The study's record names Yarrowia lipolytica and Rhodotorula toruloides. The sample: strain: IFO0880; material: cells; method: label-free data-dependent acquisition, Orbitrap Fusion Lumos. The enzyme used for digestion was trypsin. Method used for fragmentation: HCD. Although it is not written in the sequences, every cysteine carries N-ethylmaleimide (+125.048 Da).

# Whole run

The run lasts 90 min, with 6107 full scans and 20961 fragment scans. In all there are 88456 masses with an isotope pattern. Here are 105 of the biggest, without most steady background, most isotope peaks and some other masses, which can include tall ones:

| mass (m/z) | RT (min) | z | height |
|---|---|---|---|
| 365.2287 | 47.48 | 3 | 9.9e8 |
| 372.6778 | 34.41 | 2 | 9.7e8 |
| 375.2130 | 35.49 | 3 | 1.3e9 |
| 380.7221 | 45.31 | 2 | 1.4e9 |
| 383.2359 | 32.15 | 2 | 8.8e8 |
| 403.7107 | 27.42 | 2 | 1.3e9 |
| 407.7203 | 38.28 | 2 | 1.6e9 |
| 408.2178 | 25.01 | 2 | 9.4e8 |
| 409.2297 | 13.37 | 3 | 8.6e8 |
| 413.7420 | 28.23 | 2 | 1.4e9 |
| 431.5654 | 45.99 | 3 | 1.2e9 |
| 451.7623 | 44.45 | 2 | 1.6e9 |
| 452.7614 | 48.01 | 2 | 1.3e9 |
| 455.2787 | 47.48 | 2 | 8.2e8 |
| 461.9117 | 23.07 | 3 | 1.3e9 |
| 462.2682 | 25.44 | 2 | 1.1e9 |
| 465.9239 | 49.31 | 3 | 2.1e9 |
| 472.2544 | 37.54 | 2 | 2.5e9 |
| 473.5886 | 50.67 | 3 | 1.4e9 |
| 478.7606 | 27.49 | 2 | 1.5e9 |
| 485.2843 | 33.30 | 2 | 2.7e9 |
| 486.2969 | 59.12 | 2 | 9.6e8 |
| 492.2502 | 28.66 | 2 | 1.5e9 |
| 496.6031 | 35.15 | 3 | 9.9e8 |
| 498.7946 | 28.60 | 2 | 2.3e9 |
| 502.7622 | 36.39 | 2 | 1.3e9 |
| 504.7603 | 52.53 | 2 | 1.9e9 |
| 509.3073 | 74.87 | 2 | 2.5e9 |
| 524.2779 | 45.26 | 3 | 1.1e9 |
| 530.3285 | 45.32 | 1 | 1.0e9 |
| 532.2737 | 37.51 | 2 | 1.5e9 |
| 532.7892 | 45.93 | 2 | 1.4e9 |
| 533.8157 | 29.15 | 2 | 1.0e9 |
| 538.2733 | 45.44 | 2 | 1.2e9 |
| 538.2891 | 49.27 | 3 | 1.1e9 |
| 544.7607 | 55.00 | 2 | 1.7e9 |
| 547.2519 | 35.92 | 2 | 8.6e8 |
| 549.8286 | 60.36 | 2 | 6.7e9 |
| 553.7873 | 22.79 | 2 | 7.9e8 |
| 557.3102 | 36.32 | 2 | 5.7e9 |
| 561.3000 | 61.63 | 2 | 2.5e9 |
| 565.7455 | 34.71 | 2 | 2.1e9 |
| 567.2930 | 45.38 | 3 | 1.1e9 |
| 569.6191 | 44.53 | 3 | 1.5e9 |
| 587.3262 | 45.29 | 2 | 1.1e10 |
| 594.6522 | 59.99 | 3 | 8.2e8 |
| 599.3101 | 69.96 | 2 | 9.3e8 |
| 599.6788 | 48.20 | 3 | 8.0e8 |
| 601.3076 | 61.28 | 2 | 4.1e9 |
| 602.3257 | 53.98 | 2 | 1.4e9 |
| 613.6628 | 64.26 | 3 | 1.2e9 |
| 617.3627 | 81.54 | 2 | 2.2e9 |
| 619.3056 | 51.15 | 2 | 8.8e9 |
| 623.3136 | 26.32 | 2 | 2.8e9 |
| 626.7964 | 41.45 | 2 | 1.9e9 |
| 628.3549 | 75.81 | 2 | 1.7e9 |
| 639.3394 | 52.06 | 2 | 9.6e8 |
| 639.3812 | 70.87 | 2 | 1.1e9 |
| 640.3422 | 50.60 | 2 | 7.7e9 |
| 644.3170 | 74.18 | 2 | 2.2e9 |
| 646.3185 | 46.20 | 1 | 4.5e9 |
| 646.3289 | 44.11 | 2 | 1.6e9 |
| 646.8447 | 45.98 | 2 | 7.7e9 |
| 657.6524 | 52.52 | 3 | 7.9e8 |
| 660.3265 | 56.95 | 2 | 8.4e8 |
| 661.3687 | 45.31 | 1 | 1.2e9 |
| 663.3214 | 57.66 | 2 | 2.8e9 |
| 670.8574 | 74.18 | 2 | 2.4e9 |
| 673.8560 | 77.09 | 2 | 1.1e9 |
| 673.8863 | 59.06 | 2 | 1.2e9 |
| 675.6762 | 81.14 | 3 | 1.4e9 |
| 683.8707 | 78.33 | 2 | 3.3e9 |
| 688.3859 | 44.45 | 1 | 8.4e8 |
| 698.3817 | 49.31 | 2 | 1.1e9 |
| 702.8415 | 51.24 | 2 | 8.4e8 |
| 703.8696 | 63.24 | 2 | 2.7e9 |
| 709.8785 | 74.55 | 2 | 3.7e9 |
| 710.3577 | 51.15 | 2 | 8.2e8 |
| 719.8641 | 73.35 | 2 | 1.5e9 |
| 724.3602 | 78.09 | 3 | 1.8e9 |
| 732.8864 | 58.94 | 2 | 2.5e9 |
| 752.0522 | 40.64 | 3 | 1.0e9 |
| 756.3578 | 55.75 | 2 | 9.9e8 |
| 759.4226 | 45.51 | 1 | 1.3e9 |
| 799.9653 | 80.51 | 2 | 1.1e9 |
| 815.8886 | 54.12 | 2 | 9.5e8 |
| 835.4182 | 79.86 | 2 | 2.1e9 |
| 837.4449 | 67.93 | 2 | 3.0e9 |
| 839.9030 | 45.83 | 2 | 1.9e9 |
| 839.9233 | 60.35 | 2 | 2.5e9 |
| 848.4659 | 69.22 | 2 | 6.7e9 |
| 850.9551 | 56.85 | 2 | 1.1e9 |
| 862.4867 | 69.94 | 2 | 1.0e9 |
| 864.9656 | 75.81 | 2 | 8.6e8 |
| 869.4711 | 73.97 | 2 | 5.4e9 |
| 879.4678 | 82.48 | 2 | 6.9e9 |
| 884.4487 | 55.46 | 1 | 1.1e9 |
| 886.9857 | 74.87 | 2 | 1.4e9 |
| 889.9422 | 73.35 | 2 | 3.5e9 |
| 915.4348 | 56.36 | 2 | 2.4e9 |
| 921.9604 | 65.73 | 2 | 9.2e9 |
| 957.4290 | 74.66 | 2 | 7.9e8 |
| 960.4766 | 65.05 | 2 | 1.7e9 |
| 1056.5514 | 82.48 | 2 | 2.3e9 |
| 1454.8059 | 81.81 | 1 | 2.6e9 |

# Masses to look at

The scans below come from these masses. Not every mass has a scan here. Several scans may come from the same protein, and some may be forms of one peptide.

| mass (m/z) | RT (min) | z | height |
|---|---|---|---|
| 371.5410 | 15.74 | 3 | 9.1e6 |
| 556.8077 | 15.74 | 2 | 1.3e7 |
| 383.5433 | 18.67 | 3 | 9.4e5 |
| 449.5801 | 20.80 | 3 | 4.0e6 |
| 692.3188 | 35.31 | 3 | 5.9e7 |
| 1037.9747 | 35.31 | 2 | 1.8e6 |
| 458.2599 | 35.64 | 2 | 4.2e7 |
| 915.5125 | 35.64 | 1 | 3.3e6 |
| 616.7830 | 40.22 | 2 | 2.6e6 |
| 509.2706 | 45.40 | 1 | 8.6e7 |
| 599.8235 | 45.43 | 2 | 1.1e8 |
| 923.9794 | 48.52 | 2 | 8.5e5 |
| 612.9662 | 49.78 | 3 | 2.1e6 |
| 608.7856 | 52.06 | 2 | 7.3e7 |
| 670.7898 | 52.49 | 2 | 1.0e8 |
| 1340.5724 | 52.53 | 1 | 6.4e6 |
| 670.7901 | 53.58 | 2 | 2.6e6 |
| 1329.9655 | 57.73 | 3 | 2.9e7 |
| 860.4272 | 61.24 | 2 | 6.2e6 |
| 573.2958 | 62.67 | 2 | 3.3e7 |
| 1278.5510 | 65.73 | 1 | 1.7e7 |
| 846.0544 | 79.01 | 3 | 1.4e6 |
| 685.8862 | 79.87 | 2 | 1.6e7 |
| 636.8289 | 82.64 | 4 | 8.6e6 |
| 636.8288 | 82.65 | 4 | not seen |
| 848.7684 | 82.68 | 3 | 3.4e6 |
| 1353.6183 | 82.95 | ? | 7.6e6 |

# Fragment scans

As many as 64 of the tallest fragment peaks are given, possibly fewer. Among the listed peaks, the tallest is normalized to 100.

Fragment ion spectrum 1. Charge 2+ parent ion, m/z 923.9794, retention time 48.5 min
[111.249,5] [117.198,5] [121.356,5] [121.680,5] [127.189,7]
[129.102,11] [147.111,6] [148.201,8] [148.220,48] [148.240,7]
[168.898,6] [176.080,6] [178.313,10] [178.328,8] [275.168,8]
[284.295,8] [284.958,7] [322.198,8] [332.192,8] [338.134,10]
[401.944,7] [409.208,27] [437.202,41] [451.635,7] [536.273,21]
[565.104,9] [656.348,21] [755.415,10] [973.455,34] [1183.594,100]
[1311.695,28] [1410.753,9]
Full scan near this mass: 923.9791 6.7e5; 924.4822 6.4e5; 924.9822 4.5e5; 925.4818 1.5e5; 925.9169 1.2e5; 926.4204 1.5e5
Candidate peptides:
1. [-17.0265]-QPEVVKPLPSAEEQGGAK | 90%
Source protein: RHTO0S06e06480g1_1 (RHTO0S_06e06480g, A0A061AW45)
Ions assigned: y1-H2O 129.102, y1 147.111, y3 275.168, y4 332.192, b3 338.134, a4 409.208, b4 437.202, b5 536.273, y13²⁺ 656.348, y15²⁺ 755.415, y10 973.455, y12 1183.594, y13 1311.695, y14 1410.753

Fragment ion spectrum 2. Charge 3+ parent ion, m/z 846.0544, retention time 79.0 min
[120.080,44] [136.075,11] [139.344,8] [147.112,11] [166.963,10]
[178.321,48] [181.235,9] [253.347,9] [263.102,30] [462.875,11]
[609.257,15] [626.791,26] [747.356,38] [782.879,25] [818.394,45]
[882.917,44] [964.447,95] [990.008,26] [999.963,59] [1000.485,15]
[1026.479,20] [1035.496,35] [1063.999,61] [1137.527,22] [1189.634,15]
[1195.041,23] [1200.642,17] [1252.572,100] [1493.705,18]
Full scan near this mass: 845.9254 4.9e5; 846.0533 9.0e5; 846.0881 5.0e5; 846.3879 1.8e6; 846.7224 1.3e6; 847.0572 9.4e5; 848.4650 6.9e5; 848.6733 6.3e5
Candidate peptides:
1. FDFGAAYEAAGALPEHAAEWQER | 99%
Source protein: BY PROTMAP: gi|814539774|emb|CEQ42897.1| SPOSA6832_04768, partial [Sporidiobolus salmonicolor] (FGENESH: predicted gene_5.596, A0A0K3CF87)
Ions assigned: F immonium 120.080, Y immonium 136.075, b2 263.102, b6 609.257, y10²⁺ 626.791, y5 747.356, y14²⁺ 782.879, y6 818.394, y16²⁺ 882.917, y17²⁺ 964.447, y18²⁺ 999.963, y8 1026.479, y19²⁺ 1035.496, y20²⁺ 1063.999, y21²⁺ 1137.527, y22²⁺ 1195.041, y10 1252.572, y13 1493.705

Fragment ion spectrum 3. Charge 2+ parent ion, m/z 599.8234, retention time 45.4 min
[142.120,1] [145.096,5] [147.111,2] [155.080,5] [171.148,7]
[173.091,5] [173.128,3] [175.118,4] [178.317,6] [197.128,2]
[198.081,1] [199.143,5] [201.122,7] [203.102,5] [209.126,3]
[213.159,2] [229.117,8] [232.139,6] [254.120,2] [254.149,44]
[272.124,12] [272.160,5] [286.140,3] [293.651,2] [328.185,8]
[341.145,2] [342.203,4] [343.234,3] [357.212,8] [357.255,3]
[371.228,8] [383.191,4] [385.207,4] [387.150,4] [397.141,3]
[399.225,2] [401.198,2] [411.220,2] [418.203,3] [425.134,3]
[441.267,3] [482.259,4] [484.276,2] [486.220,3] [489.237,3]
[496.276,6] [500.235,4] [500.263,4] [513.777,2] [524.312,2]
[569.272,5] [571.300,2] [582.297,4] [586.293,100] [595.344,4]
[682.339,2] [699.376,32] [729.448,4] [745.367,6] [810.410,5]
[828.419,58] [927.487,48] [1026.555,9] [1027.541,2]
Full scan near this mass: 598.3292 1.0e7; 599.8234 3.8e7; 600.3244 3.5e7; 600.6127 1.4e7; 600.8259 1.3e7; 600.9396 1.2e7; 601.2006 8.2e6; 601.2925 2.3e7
Candidate peptides:
1. ATVVELPAGEGR | 95%
Source protein: BY PROTMAP: gi|342320765|gb|EGU12704.1| putative Uvb-resistance protein uvr8 [Rhodotorula glutinis ATCC 204091] (FGENESH: predicted gene_1.452, A0A0K3CBS2)
Ions assigned: a2 145.096, b2-H2O 155.080, VV-CO internal 171.148, b2 173.091, TV-CO internal 173.128, y1 175.118, VV internal 199.143, TV internal 201.122, VE internal 229.117, y2 232.139, b3-H2O 254.149, b3 272.160, y6²⁺ 293.651, VVE internal 328.185, VEL internal 342.203, a4 343.234, b4 371.228, ELPA internal 411.220, y4 418.203, VVEL internal 441.267, b5-H2O 482.259, y5 489.237, y10²⁺ 513.777, y6-NH3 569.272, y6 586.293, b6-H2O 595.344, y7 699.376, y8-H2O 810.410, y8 828.419, y9 927.487, y10 1026.555

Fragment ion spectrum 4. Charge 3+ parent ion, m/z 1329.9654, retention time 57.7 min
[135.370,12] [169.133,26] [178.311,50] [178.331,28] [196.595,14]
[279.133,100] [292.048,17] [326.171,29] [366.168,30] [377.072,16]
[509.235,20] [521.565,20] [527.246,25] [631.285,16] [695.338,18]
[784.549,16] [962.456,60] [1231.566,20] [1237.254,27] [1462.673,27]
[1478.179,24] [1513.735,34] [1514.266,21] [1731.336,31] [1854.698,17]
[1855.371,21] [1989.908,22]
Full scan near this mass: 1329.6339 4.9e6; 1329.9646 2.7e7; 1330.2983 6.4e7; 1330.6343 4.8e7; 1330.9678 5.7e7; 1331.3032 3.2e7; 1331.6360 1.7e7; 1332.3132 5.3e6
Candidate peptides: no reliable match

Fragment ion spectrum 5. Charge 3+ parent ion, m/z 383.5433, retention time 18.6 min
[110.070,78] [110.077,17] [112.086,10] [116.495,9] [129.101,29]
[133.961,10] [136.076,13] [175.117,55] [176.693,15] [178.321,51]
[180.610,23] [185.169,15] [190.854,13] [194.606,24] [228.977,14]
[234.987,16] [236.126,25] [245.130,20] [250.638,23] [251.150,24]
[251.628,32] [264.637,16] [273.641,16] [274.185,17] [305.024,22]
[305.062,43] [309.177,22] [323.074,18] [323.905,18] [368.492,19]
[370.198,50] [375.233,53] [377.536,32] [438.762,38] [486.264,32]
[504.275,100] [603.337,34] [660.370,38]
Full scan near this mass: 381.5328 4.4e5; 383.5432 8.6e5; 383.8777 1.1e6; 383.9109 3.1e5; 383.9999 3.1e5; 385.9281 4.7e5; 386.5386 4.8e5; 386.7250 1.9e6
Candidate peptides:
1. HLHTGVETVR | 99%
Source protein: RHTO0S03e05314g1_1 (RHTO0S_03e05314g, A0A061AM10)
Ions assigned: H immonium 110.070, R-NH3 immonium 112.086, y1 175.117, b3²⁺ 194.606, b4-H2O²⁺ 236.126, b4²⁺ 245.130, b2 251.150, b5-H2O²⁺ 264.637, b5²⁺ 273.641, y2 274.185, b3-H2O 370.198, y3 375.233, precursor-H2O³⁺ 377.536, y4-H2O 486.264, y4 504.275, y5 603.337, y6 660.370

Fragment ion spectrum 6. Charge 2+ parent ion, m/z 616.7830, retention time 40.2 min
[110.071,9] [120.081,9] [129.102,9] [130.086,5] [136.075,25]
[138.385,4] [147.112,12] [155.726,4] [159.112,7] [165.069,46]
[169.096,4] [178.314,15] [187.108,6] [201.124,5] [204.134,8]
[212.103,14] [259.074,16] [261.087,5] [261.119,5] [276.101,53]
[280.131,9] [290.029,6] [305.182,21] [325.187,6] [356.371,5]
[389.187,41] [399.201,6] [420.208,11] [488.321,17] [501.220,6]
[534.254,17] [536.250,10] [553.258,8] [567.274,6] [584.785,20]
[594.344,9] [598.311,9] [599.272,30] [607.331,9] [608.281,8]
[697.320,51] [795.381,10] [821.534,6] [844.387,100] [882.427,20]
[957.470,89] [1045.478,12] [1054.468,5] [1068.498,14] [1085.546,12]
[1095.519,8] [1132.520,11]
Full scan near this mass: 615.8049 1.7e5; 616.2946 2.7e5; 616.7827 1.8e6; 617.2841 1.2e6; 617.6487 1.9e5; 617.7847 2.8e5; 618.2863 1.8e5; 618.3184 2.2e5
Candidate peptides:
1. M[+15.9949]QLFYNDTGK | 99%
Source protein: RHTO0S06e06480g1_1 (RHTO0S_06e06480g, A0A061AW45)
Ions assigned: F immonium 120.081, y1-H2O 129.102, y1-NH3 130.086, Y immonium 136.075, y1 147.112, y2-NH3 187.108, y2 204.134, b2-CH4SO 212.103, b2-NH3 259.074, b2 276.101, y3 305.182, b3-CH4SO 325.187, b3 389.187, y4 420.208, y5 534.254, b4 536.250, precursor-CH4SO²⁺ 584.785, precursor-NH3²⁺ 608.281, y6 697.320, y7 844.387, y8 957.470, y9-NH3 1068.498, y9 1085.546

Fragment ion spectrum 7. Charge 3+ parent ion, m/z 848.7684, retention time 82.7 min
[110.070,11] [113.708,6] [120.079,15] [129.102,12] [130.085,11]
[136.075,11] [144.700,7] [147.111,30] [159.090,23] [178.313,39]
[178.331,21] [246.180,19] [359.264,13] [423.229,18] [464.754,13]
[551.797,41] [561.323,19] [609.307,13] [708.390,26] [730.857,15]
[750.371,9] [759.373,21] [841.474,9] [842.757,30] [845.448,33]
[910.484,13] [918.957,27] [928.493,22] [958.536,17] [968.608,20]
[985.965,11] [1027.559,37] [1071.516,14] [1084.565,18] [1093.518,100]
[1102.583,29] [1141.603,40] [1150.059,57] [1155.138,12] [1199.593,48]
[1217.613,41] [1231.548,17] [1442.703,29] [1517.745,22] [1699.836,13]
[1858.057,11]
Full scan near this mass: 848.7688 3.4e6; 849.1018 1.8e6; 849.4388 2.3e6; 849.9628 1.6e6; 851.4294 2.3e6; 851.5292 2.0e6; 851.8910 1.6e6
Candidate peptides:
1. ANGVRPVFSVGGWDGSLHFSDLVK | 85%
2. ANGVRPVFSVGGWDGSIHFSDLVK | 10%
These differ only by I and L, which have the same mass.
Source protein: BY PROTMAP: gi|472582650|gb|EMS20328.1| glycoside hydrolase family 18 protein [Rhodosporidium toruloides NP11] gi|647399029|emb|CDR43393.1| RHTO0S08e01332g1_1 [Rhodosporidium toruloides] (FGENESH: predicted gene_5.310, A0A0K3CAX9)
Ions assigned for the leading candidate: H immonium 110.070, F immonium 120.079, y1-H2O 129.102, y1-NH3 130.085, y1 147.111, W immonium 159.090, y2 246.180, y3 359.264, y7²⁺ 423.229, b9²⁺ 464.754, y10²⁺ 551.797, y5 561.323, y11²⁺ 609.307, y6 708.390, y13²⁺ 730.857, b15²⁺ 750.371, y14²⁺ 759.373, b8 841.474, precursor-H2O³⁺ 842.757, y7 845.448, b9-H2O 910.484, b18²⁺ 918.957, b9 928.493, y8 958.536, b10 1027.559, y10-H2O 1084.565, b21²⁺ 1093.518, y10 1102.583, b12 1141.603, b22²⁺ 1150.059, b23²⁺ 1199.593, y11 1217.613, b14 1442.703, y14 1517.745, b17 1699.836

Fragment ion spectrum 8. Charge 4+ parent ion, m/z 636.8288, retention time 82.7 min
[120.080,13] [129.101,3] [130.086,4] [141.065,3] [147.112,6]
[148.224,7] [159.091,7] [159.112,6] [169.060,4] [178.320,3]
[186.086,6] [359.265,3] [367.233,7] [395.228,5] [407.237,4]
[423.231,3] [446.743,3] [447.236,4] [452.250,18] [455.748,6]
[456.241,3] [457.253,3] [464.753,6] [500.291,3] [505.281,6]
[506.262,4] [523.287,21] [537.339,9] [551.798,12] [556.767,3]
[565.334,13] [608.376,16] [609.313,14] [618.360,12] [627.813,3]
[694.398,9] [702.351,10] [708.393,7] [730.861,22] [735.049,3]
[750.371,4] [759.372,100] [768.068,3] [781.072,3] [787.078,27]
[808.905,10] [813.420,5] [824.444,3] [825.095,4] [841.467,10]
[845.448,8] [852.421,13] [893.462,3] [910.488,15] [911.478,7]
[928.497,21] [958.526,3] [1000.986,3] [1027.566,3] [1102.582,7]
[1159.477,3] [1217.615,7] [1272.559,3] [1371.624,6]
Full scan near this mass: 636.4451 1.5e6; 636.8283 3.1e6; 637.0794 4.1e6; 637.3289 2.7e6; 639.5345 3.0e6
Same neutral mass as scan 7, in a different charge state and at about the same time. Shared peaks include that scan's y7²⁺, y8, y10, y10²⁺, y11, y11²⁺, y13²⁺ and y14²⁺.
Candidate peptides:
1. ANGVRPVFSVGGWDGSLHFSDLVK | 85%
2. ANGVRPVFSVGGWDGSIHFSDLVK | 10%
These differ only by I and L, which have the same mass.
Source protein: BY PROTMAP: gi|472582650|gb|EMS20328.1| glycoside hydrolase family 18 protein [Rhodosporidium toruloides NP11] gi|647399029|emb|CDR43393.1| RHTO0S08e01332g1_1 [Rhodosporidium toruloides] (FGENESH: predicted gene_5.310, A0A0K3CAX9)
Ions assigned for the leading candidate: F immonium 120.080, y1-H2O 129.101, y1-NH3 130.086, y1 147.112, W immonium 159.091, b2-NH3 169.060, b2 186.086, y3 359.265, y7²⁺ 423.231, b9-H2O²⁺ 455.748, b9-NH3²⁺ 456.241, b9²⁺ 464.753, b10-H2O²⁺ 505.281, y9²⁺ 523.287, y10²⁺ 551.798, y11²⁺ 609.313, b7 694.398, y12²⁺ 702.351, y6 708.393, y13²⁺ 730.861, y20³⁺ 735.049, b15²⁺ 750.371, y14²⁺ 759.372, y21³⁺ 768.068, y22³⁺ 787.078, y15²⁺ 808.905, b8-NH3 824.444, y23³⁺ 825.095, b8 841.467, y7 845.448, y16²⁺ 852.421, b9-H2O 910.488, b9-NH3 911.478, b9 928.497, y8 958.526, b10 1027.566, y10 1102.582, y11 1217.615

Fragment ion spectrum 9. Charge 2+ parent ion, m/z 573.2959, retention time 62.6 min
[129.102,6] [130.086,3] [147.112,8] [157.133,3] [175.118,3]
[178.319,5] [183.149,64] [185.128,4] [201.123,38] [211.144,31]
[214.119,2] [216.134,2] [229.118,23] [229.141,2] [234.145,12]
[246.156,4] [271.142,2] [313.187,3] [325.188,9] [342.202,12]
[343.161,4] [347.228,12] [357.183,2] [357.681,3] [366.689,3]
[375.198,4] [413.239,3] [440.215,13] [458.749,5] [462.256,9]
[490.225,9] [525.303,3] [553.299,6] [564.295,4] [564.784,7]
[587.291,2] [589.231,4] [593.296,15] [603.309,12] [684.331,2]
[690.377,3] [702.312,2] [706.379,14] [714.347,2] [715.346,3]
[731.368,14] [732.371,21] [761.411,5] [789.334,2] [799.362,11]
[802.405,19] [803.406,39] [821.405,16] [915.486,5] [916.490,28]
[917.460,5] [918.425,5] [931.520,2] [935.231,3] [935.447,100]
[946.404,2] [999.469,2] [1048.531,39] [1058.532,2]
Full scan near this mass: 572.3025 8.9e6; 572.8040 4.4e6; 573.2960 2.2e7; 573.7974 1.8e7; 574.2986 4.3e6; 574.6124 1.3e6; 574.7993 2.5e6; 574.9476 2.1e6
Candidate peptides:
1. PLNDIMDLSK | 99%
Source protein: RHTO0S06e06480g1_1 (RHTO0S_06e06480g, A0A061AW45)
Ions assigned: y1-H2O 129.102, y1-NH3 130.086, y1 147.112, a2 183.149, LS internal 201.123, b2 211.144, y2-H2O 216.134, DI internal 229.118, y2 234.145, b3 325.188, LND internal 343.161, y3 347.228, b4 440.215, y4 462.256, a5 525.303, b5 553.299, precursor-H2O²⁺ 564.295, precursor-NH3²⁺ 564.784, y5 593.296, b6 684.331, y6 706.379, b7 799.362, y7 821.405, y8-NH3 918.425, y8 935.447, b9 999.469, y9 1048.531

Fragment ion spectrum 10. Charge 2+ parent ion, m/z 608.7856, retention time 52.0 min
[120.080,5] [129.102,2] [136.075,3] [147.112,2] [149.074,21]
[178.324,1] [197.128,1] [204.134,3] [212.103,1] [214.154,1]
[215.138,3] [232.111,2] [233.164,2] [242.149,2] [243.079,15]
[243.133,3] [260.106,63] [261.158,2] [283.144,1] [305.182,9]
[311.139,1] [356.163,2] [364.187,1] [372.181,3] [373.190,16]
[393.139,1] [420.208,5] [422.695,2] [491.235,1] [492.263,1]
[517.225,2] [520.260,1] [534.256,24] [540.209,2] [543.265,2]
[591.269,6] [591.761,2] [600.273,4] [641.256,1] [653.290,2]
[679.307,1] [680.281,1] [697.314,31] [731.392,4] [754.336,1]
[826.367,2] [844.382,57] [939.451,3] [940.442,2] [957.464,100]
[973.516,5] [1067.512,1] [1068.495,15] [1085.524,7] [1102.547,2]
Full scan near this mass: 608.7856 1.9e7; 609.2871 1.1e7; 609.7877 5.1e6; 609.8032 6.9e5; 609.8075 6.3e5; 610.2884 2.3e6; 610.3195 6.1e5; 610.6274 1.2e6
Relative to scan 6, the neutral mass is about 15.99 Da lighter. The peaks in common include that scan's y2, y3, y4, y5, y6, y7, y8 and y9. Shifted by that mass: that scan's b2 to 260.106, b3 to 373.190, b4 to 520.260.
Candidate peptides:
1. MQLFYNDTGK | 99%
Source protein: RHTO0S06e06480g1_1 (RHTO0S_06e06480g, A0A061AW45)
Ions assigned: F immonium 120.080, y1-H2O 129.102, Y immonium 136.075, y1 147.112, y2 204.134, QL-CO internal 214.154, a2 232.111, LF-CO internal 233.164, QL internal 242.149, b2-NH3 243.079, b2 260.106, LF internal 261.158, FY-CO internal 283.144, y3 305.182, FY internal 311.139, b3-NH3 356.163, b3 373.190, YND internal 393.139, y4 420.208, y7²⁺ 422.695, a4 492.263, y5-NH3 517.225, b4 520.260, y5 534.256, FYND internal 540.209, y9²⁺ 543.265, precursor-NH3²⁺ 600.273, y6-H2O 679.307, y6-NH3 680.281, y6 697.314, y7-H2O 826.367, y7 844.382, y8-H2O 939.451, y8-NH3 940.442, y8 957.464, y9-H2O 1067.512, y9-NH3 1068.495, y9 1085.524

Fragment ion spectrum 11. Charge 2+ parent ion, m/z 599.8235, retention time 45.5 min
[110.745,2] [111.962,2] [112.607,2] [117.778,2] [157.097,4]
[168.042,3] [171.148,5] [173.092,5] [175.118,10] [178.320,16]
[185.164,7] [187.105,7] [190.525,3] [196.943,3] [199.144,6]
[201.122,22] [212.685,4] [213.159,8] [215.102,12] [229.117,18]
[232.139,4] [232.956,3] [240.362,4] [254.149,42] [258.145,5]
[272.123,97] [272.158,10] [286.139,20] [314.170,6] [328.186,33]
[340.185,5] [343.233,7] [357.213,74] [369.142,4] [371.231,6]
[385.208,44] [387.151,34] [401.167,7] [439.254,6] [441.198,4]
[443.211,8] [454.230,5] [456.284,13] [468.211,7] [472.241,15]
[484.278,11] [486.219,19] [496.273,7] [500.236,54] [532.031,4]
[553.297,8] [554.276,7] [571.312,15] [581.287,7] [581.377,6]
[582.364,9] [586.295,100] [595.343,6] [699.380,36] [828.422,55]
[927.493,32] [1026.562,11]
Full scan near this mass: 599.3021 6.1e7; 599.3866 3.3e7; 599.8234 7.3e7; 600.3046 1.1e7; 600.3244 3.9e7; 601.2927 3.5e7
Candidate peptides:
1. ATVVELPEGAGR | 75%
2. ATVVELPAGEGR | 15%
More than one sequence is compatible with the scan.
Ions assigned for the leading candidate: b2 173.092, y1 175.118, y2 232.139, b3-H2O 254.149, b3 272.158, VVE internal 328.186, ELP internal 340.185, a4 343.233, b4 371.231, VELP internal 439.254, y6 586.295, b6-H2O 595.343, y7 699.380, y8 828.422, y9 927.493, y10 1026.562

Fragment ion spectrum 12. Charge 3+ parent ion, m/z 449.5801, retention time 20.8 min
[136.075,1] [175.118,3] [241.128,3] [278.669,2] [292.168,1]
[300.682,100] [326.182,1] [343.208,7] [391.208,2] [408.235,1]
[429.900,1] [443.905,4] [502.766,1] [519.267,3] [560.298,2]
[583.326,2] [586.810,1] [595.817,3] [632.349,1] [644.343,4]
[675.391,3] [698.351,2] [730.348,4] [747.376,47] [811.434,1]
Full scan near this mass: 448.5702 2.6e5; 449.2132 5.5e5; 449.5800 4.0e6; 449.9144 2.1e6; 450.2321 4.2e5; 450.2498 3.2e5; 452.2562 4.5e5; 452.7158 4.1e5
Candidate peptides:
1. RAYQLDTRPAR | 99%
Source protein: FGENESH: predicted gene_8.182 protein (FGENESH: predicted gene_8.182, A0A0K3CMS5)
Ions assigned: Y immonium 136.075, y1 175.118, y5-NH3²⁺ 292.168, y5²⁺ 300.682, y3-NH3 326.182, y3 343.208, b3 391.208, precursor-NH3³⁺ 443.905, b8²⁺ 502.766, b4 519.267, y9²⁺ 560.298, y5-NH3 583.326, b10²⁺ 586.810, y10²⁺ 595.817, b5 632.349, y6-NH3 698.351, b6-NH3 730.348, b6 747.376, y7-NH3 811.434

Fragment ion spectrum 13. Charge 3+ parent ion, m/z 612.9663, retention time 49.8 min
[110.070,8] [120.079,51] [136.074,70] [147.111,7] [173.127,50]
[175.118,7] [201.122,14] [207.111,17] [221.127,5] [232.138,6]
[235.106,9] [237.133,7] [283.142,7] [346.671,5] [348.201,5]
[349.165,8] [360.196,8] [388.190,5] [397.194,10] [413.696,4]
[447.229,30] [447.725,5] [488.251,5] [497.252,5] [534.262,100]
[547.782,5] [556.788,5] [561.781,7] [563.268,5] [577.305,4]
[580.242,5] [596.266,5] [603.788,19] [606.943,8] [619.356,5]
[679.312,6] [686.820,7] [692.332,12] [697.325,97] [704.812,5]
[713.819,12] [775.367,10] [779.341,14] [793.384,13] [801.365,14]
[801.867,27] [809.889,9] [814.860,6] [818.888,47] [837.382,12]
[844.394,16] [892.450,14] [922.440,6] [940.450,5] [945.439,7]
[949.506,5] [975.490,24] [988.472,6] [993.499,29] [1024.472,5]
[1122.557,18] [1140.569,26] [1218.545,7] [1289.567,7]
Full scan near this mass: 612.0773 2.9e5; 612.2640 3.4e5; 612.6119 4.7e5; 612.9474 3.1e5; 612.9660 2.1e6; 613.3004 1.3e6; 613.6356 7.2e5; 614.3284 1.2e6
Candidate peptides:
1. SLPLHASADTFYSSQGR | 99%
Source protein: RHTO0S27e00782g1_1 (RHTO0S_27e00782g, A0A061BR16)
Ions assigned: H immonium 110.070, F immonium 120.079, Y immonium 136.074, a2 173.127, y1 175.118, b2 201.122, y2 232.138, PLH internal 348.201, y6²⁺ 349.165, y3 360.196, y7-H2O²⁺ 413.696, y4 447.229, b10-H2O²⁺ 488.251, b10²⁺ 497.252, y5 534.262, b11-H2O²⁺ 561.781, PLHASA internal 577.305, b6 619.356, y6-H2O 679.312, y6 697.325, y13-H2O²⁺ 704.812, y13²⁺ 713.819, y15-H2O²⁺ 809.889, y15²⁺ 818.888, y7 844.394, b9 892.450, y8 945.439, b10-H2O 975.490, b10 993.499, b11-H2O 1122.557, b11 1140.569, y11 1218.545, y12 1289.567

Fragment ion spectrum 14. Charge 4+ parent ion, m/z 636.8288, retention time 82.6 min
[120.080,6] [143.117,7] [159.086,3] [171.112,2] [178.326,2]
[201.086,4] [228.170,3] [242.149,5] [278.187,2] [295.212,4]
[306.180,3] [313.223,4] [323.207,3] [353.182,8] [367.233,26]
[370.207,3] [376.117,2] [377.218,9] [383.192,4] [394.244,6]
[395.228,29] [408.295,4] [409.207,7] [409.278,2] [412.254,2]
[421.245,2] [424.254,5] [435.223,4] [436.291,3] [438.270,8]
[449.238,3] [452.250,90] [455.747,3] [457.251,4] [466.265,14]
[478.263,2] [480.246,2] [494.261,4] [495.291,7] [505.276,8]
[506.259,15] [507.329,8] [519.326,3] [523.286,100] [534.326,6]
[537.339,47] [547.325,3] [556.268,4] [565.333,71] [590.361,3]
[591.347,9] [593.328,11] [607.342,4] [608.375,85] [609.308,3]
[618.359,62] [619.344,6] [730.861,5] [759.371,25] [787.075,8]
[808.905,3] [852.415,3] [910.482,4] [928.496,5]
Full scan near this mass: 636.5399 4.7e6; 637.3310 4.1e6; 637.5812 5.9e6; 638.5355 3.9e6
Same precursor as scan 8 and at about the same time. Shared peaks include scan 8's b9, y9²⁺, y11²⁺, y13²⁺, y14²⁺, y15²⁺, y16²⁺ and y22³⁺.
Candidate peptides:
1. ANGVRPVFSVGGWDGSLHFSDLVK | 75%
2. ANGVRPVFSVGGWDGSIHFSDLVK | 10%
These differ only by I and L, which have the same mass.
Source protein: BY PROTMAP: gi|472582650|gb|EMS20328.1| glycoside hydrolase family 18 protein [Rhodosporidium toruloides NP11] gi|647399029|emb|CDR43393.1| RHTO0S08e01332g1_1 [Rhodosporidium toruloides] (FGENESH: predicted gene_5.310, A0A0K3CAX9)
Ions assigned for the leading candidate: F immonium 120.080, y2-H2O 228.170, b9-H2O²⁺ 455.747, b10-H2O²⁺ 505.276, y9²⁺ 523.286, y11²⁺ 609.308, y13²⁺ 730.861, y14²⁺ 759.371, y22³⁺ 787.075, y15²⁺ 808.905, y16²⁺ 852.415, b9-H2O 910.482, b9 928.496

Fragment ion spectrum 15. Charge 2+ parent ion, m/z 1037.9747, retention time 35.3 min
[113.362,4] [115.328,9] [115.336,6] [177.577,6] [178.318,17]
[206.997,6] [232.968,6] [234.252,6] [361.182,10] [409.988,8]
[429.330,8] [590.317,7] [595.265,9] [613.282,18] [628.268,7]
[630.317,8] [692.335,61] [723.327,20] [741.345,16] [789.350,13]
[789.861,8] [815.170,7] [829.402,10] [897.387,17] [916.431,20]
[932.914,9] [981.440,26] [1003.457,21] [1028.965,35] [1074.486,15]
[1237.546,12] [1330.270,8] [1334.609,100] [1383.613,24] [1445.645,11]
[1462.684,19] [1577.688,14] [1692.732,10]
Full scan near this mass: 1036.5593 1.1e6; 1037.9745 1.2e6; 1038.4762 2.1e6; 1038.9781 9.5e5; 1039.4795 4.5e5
Candidate peptides:
1. LPATDDQPYASSHPYAGER | 99%
Source protein: Organic solute transporter Ostalpha-domain containing protein (FGENESH: predicted gene_8.173, A0A0K3CIJ0)
Ions assigned: y3 361.182, b6-H2O 595.265, b6 613.282, y6 692.335, b7-H2O 723.327, b7 741.345, y14²⁺ 789.350, y7 829.402, y16²⁺ 897.387, y8 916.431, y17²⁺ 932.914, y18²⁺ 981.440, y9 1003.457, precursor-H2O²⁺ 1028.965, y10 1074.486, y11 1237.546, y12 1334.609, b13 1383.613, y13-NH3 1445.645, y13 1462.684, y14 1577.688, y15 1692.732

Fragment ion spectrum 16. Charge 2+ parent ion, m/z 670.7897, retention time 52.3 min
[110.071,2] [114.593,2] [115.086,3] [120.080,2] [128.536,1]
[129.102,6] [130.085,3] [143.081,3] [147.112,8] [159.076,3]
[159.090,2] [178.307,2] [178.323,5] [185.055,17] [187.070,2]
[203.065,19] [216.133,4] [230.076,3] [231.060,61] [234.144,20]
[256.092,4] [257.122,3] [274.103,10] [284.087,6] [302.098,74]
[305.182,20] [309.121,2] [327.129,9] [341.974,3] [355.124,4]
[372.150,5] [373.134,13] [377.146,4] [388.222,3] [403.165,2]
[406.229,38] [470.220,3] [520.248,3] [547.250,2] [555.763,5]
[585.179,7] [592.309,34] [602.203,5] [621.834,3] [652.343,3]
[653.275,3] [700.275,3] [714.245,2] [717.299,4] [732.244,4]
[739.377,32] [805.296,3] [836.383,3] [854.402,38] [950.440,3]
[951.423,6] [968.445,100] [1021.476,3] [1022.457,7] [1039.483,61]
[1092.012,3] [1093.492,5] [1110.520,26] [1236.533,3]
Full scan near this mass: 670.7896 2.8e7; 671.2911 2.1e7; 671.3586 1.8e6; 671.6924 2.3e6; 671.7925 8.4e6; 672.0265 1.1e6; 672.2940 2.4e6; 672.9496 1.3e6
Candidate peptides:
1. DDAANDFWTASK | 99%
Source protein: RHTO0S09e03862g1_1 (FGENESH: predicted gene_11.186, A0A061B4J3)
Ions assigned: AA-CO internal 115.086, F immonium 120.080, y1-H2O 129.102, y1-NH3 130.085, AA internal 143.081, y1 147.112, AS internal 159.076, W immonium 159.090, DA internal 187.070, a2 203.065, y2-H2O 216.133, ND internal 230.076, b2 231.060, y2 234.144, AAN internal 257.122, a3 274.103, b3-H2O 284.087, b3 302.098, y3 305.182, b4-H2O 355.124, DAAN internal 372.150, b4 373.134, NDF internal 377.146, y4-H2O 388.222, y4 406.229, y9²⁺ 520.248, y10-NH3²⁺ 547.250, y10²⁺ 555.763, b6-NH3 585.179, y5 592.309, b6 602.203, b7-NH3 732.244, y6 739.377, y7 854.402, y8-H2O 950.440, y8-NH3 951.423, y8 968.445, y9-H2O 1021.476, y9-NH3 1022.457, y9 1039.483, y10-NH3 1093.492, y10 1110.520

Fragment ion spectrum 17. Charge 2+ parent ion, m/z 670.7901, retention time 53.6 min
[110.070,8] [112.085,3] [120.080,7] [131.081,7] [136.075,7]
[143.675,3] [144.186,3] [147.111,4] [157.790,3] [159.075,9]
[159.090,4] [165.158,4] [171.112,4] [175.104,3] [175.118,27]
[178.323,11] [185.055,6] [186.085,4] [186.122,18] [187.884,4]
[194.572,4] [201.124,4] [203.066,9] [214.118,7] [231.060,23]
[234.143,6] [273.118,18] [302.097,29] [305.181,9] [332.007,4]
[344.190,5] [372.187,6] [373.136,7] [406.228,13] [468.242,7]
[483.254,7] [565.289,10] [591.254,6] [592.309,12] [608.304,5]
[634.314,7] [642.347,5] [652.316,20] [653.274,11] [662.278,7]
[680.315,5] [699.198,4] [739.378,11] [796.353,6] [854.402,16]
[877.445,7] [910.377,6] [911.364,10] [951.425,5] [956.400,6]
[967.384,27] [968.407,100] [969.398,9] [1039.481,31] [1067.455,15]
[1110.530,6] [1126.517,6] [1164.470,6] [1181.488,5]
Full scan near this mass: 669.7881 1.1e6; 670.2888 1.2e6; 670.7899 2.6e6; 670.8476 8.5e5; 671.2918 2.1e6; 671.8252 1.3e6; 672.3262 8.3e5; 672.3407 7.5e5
The same precursor as scan 16. Recurring here: that scan's y2, y3, y4, y5, y6, y7, y9 and y10.
Candidate peptides:
1. DDAANDFWTASK | 99%
Source protein: RHTO0S09e03862g1_1 (FGENESH: predicted gene_11.186, A0A061B4J3)
Ions assigned: F immonium 120.080, y1 147.111, W immonium 159.090, a2 203.066, b2 231.060, y2 234.143, b3 302.097, y3 305.181, b4 373.136, y4 406.228, y5 592.309, precursor-NH3²⁺ 662.278, y6 739.378, y7 854.402, y8-NH3 951.425, y9 1039.481, y10 1110.530

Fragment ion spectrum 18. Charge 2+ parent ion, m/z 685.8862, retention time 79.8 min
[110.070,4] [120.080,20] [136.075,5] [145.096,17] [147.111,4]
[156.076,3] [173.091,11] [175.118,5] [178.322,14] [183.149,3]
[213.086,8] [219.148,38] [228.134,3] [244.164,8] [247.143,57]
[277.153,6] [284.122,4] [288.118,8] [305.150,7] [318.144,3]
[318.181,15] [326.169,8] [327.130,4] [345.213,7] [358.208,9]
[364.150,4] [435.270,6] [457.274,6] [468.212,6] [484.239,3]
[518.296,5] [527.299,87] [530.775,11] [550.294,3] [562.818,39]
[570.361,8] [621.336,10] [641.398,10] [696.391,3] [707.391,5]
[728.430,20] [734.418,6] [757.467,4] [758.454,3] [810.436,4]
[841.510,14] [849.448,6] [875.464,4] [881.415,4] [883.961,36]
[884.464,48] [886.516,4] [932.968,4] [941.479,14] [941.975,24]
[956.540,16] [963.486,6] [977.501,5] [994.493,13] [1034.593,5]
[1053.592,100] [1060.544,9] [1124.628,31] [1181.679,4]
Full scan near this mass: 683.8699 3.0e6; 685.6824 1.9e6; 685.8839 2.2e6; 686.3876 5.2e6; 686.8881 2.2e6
Candidate peptides:
1. VFAPDLSALVNPK | 99%
Source protein: Tubulin-tyrosine ligase (Rt10032_c01g0441, A0A511KAC9)
Ions assigned: F immonium 120.080, y1 147.111, PD internal 213.086, a2 219.148, y2 244.164, b2 247.143, APD internal 284.122, b3 318.181, PDL internal 326.169, y3 358.208, y4 457.274, PDLSA internal 484.239, y10-H2O²⁺ 518.296, y10²⁺ 527.299, y11²⁺ 562.818, y5 570.361, y6 641.398, y7 728.430, y8 841.510, y9 956.540, y10 1053.592, y11 1124.628

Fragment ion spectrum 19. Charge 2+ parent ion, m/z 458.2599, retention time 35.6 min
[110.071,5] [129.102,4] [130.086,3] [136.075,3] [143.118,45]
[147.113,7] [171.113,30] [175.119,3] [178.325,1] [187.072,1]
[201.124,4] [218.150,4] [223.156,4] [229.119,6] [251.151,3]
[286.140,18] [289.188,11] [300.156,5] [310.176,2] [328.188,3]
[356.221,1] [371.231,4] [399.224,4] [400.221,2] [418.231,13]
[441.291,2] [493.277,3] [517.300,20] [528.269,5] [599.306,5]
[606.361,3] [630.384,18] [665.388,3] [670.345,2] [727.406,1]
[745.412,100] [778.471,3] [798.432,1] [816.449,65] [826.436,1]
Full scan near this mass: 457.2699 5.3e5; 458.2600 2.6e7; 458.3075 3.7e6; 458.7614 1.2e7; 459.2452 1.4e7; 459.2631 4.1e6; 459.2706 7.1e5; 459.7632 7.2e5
Candidate peptides:
1. VADLVEAAK | 99%
Source protein: MICOS complex subunit MIC60 (FGENESH: predicted gene_1.532, A0A0K3CBZ7)
Ions assigned: y1-H2O 129.102, y1-NH3 130.086, a2 143.118, y1 147.113, b2 171.113, AD internal 187.072, y2-NH3 201.124, y2 218.150, DL internal 229.119, b3 286.140, y3 289.188, ADL internal 300.156, DLV internal 328.188, a4 371.231, b4 399.224, y4-H2O 400.221, y4 418.231, y5 517.300, y6 630.384, y7-H2O 727.406, y7 745.412, y8-H2O 798.432, y8 816.449

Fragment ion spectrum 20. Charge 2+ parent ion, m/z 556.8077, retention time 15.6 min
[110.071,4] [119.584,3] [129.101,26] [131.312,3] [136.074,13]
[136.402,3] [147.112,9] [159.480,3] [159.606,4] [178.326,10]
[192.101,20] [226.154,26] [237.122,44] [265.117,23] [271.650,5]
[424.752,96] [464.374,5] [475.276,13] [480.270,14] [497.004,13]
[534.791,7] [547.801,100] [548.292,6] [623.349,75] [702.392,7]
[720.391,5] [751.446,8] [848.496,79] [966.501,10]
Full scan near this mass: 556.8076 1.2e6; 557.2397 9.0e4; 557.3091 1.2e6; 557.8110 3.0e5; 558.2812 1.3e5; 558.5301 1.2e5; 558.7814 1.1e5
Candidate peptides:
1. YTPKPEHLK | 85%
2. anything else | 15%
Source protein: Tyrosine--tRNA ligase (RHTO0S_04e00628g, A0A061ANA1)
Ions assigned: H immonium 110.071, y1-H2O 129.101, Y immonium 136.074, y1 147.112, PK internal 226.154, a2 237.122, b2 265.117, y7²⁺ 424.752, y8²⁺ 475.276, precursor-H2O²⁺ 547.801, precursor-NH3²⁺ 548.292, y5 623.349, PKPEHL internal 702.392, y6 751.446, y7 848.496, b8 966.501

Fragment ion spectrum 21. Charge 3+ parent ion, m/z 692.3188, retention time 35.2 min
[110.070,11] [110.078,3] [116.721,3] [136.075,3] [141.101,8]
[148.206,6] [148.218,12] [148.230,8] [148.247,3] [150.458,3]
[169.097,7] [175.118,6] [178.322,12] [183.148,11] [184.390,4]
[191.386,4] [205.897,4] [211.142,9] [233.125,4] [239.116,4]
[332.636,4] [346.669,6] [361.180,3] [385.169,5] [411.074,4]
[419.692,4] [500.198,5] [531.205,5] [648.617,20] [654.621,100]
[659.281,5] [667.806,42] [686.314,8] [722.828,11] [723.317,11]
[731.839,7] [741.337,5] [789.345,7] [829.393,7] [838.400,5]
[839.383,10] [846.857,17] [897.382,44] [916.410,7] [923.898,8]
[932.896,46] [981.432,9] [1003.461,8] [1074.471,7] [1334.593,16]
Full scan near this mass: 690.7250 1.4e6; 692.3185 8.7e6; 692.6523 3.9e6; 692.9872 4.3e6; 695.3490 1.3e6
The same neutral mass as scan 15, at another charge and at about the same time. Shared peaks include scan 15's y8, y9, y10, y12, y14²⁺, y16²⁺, y17²⁺ and y18²⁺.
Candidate peptides:
1. LPATDDQPYASSHPYAGER | 99%
Source protein: Organic solute transporter Ostalpha-domain containing protein (FGENESH: predicted gene_8.173, A0A0K3CIJ0)
Ions assigned: H immonium 110.070, Y immonium 136.075, PA-CO internal 141.101, PA internal 169.097, y1 175.118, a2 183.148, b2 211.142, y6²⁺ 346.669, y3 361.180, PATD internal 385.169, PATDD internal 500.198, y18³⁺ 654.621, y12-NH3²⁺ 659.281, y12²⁺ 667.806, precursor-H2O³⁺ 686.314, y13-H2O²⁺ 722.828, b7-H2O 723.317, y13²⁺ 731.839, b7 741.337, y14²⁺ 789.345, y7 829.393, b8 838.400, y15²⁺ 846.857, y16²⁺ 897.382, y8 916.410, y17-H2O²⁺ 923.898, y17²⁺ 932.896, y18²⁺ 981.432, y9 1003.461, y10 1074.471, y12 1334.593

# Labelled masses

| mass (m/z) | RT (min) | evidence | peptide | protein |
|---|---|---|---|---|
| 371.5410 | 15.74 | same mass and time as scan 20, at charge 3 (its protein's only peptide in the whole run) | YTPKPEHLK | Tyrosine--tRNA ligase (A0A061ANA1) (rests on one peptide) |
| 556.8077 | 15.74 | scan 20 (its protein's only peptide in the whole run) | YTPKPEHLK | Tyrosine--tRNA ligase (A0A061ANA1) (rests on one peptide) |
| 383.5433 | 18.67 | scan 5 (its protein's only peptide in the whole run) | HLHTGVETVR | RHTO0S03e05314g1_1 (A0A061AM10) (rests on one peptide) |
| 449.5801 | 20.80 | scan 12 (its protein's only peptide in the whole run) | RAYQLDTRPAR | FGENESH: predicted gene_8.182 protein (A0A0K3CMS5) (rests on one peptide) |
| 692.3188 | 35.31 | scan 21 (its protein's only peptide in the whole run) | LPATDDQPYASSHPYAGER | Organic solute transporter Ostalpha-domain containing protein (A0A0K3CIJ0) (rests on one peptide) |
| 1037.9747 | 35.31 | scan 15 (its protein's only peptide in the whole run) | LPATDDQPYASSHPYAGER | Organic solute transporter Ostalpha-domain containing protein (A0A0K3CIJ0) (rests on one peptide) |
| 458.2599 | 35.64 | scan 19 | VADLVEAAK | MICOS complex subunit MIC60 (A0A0K3CBZ7) |
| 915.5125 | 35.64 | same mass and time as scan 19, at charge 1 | VADLVEAAK | MICOS complex subunit MIC60 (A0A0K3CBZ7) |
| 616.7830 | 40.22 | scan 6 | M[+15.9949]QLFYNDTGK | RHTO0S06e06480g1_1 (A0A061AW45) |
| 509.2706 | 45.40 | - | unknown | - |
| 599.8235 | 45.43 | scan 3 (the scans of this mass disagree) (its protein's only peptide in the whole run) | ATVVELPAGEGR | BY PROTMAP: gi|342320765|gb|EGU12704.1| putative Uvb-resistance protein uvr8 [Rhodotorula glutinis ATCC 204091] (A0A0K3CBS2) (rests on one peptide) |
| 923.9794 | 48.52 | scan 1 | [-17.0265]-QPEVVKPLPSAEEQGGAK | RHTO0S06e06480g1_1 (A0A061AW45) |
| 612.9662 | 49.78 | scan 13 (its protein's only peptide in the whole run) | SLPLHASADTFYSSQGR | RHTO0S27e00782g1_1 (A0A061BR16) (rests on one peptide) |
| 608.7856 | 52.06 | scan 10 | MQLFYNDTGK | RHTO0S06e06480g1_1 (A0A061AW45) |
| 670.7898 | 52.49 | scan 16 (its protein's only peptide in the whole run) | DDAANDFWTASK | RHTO0S09e03862g1_1 (A0A061B4J3) (rests on one peptide) |
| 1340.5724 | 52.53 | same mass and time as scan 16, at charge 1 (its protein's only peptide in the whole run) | DDAANDFWTASK | RHTO0S09e03862g1_1 (A0A061B4J3) (rests on one peptide) |
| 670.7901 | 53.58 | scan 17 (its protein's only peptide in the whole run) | DDAANDFWTASK | RHTO0S09e03862g1_1 (A0A061B4J3) (rests on one peptide) |
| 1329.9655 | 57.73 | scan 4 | unknown | - |
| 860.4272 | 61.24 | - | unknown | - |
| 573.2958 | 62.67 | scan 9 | PLNDIMDLSK | RHTO0S06e06480g1_1 (A0A061AW45) |
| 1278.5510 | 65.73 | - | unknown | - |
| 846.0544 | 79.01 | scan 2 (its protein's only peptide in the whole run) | FDFGAAYEAAGALPEHAAEWQER | BY PROTMAP: gi|814539774|emb|CEQ42897.1| SPOSA6832_04768, partial [Sporidiobolus salmonicolor] (A0A0K3CF87) (rests on one peptide) |
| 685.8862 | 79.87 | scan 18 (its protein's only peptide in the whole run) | VFAPDLSALVNPK | Tubulin-tyrosine ligase (A0A511KAC9) (rests on one peptide) |
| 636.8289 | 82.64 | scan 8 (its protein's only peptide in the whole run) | ANGVRPVFSVGGWDGSLHFSDLVK | BY PROTMAP: gi|472582650|gb|EMS20328.1| glycoside hydrolase family 18 protein [Rhodosporidium toruloides NP11] gi|647399029|emb|CDR43393.1| RHTO0S08e01332g1_1 [Rhodosporidium toruloides] (A0A0K3CAX9) (rests on one peptide) |
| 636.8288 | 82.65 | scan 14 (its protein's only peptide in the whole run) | ANGVRPVFSVGGWDGSLHFSDLVK (I or L uncertain) | BY PROTMAP: gi|472582650|gb|EMS20328.1| glycoside hydrolase family 18 protein [Rhodosporidium toruloides NP11] gi|647399029|emb|CDR43393.1| RHTO0S08e01332g1_1 [Rhodosporidium toruloides] (A0A0K3CAX9) (rests on one peptide) |
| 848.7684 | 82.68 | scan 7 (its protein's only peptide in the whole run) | ANGVRPVFSVGGWDGSLHFSDLVK | BY PROTMAP: gi|472582650|gb|EMS20328.1| glycoside hydrolase family 18 protein [Rhodosporidium toruloides NP11] gi|647399029|emb|CDR43393.1| RHTO0S08e01332g1_1 [Rhodosporidium toruloides] (A0A0K3CAX9) (rests on one peptide) |
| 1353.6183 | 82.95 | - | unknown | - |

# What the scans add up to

- Scans 1, 6, 9 and 10: 3 peptides of RHTO0S06e06480g1_1 (RHTO0S_06e06480g, A0A061AW45). These scans cover residues 130-147, 161-170 and 319-328 of its 366 residues.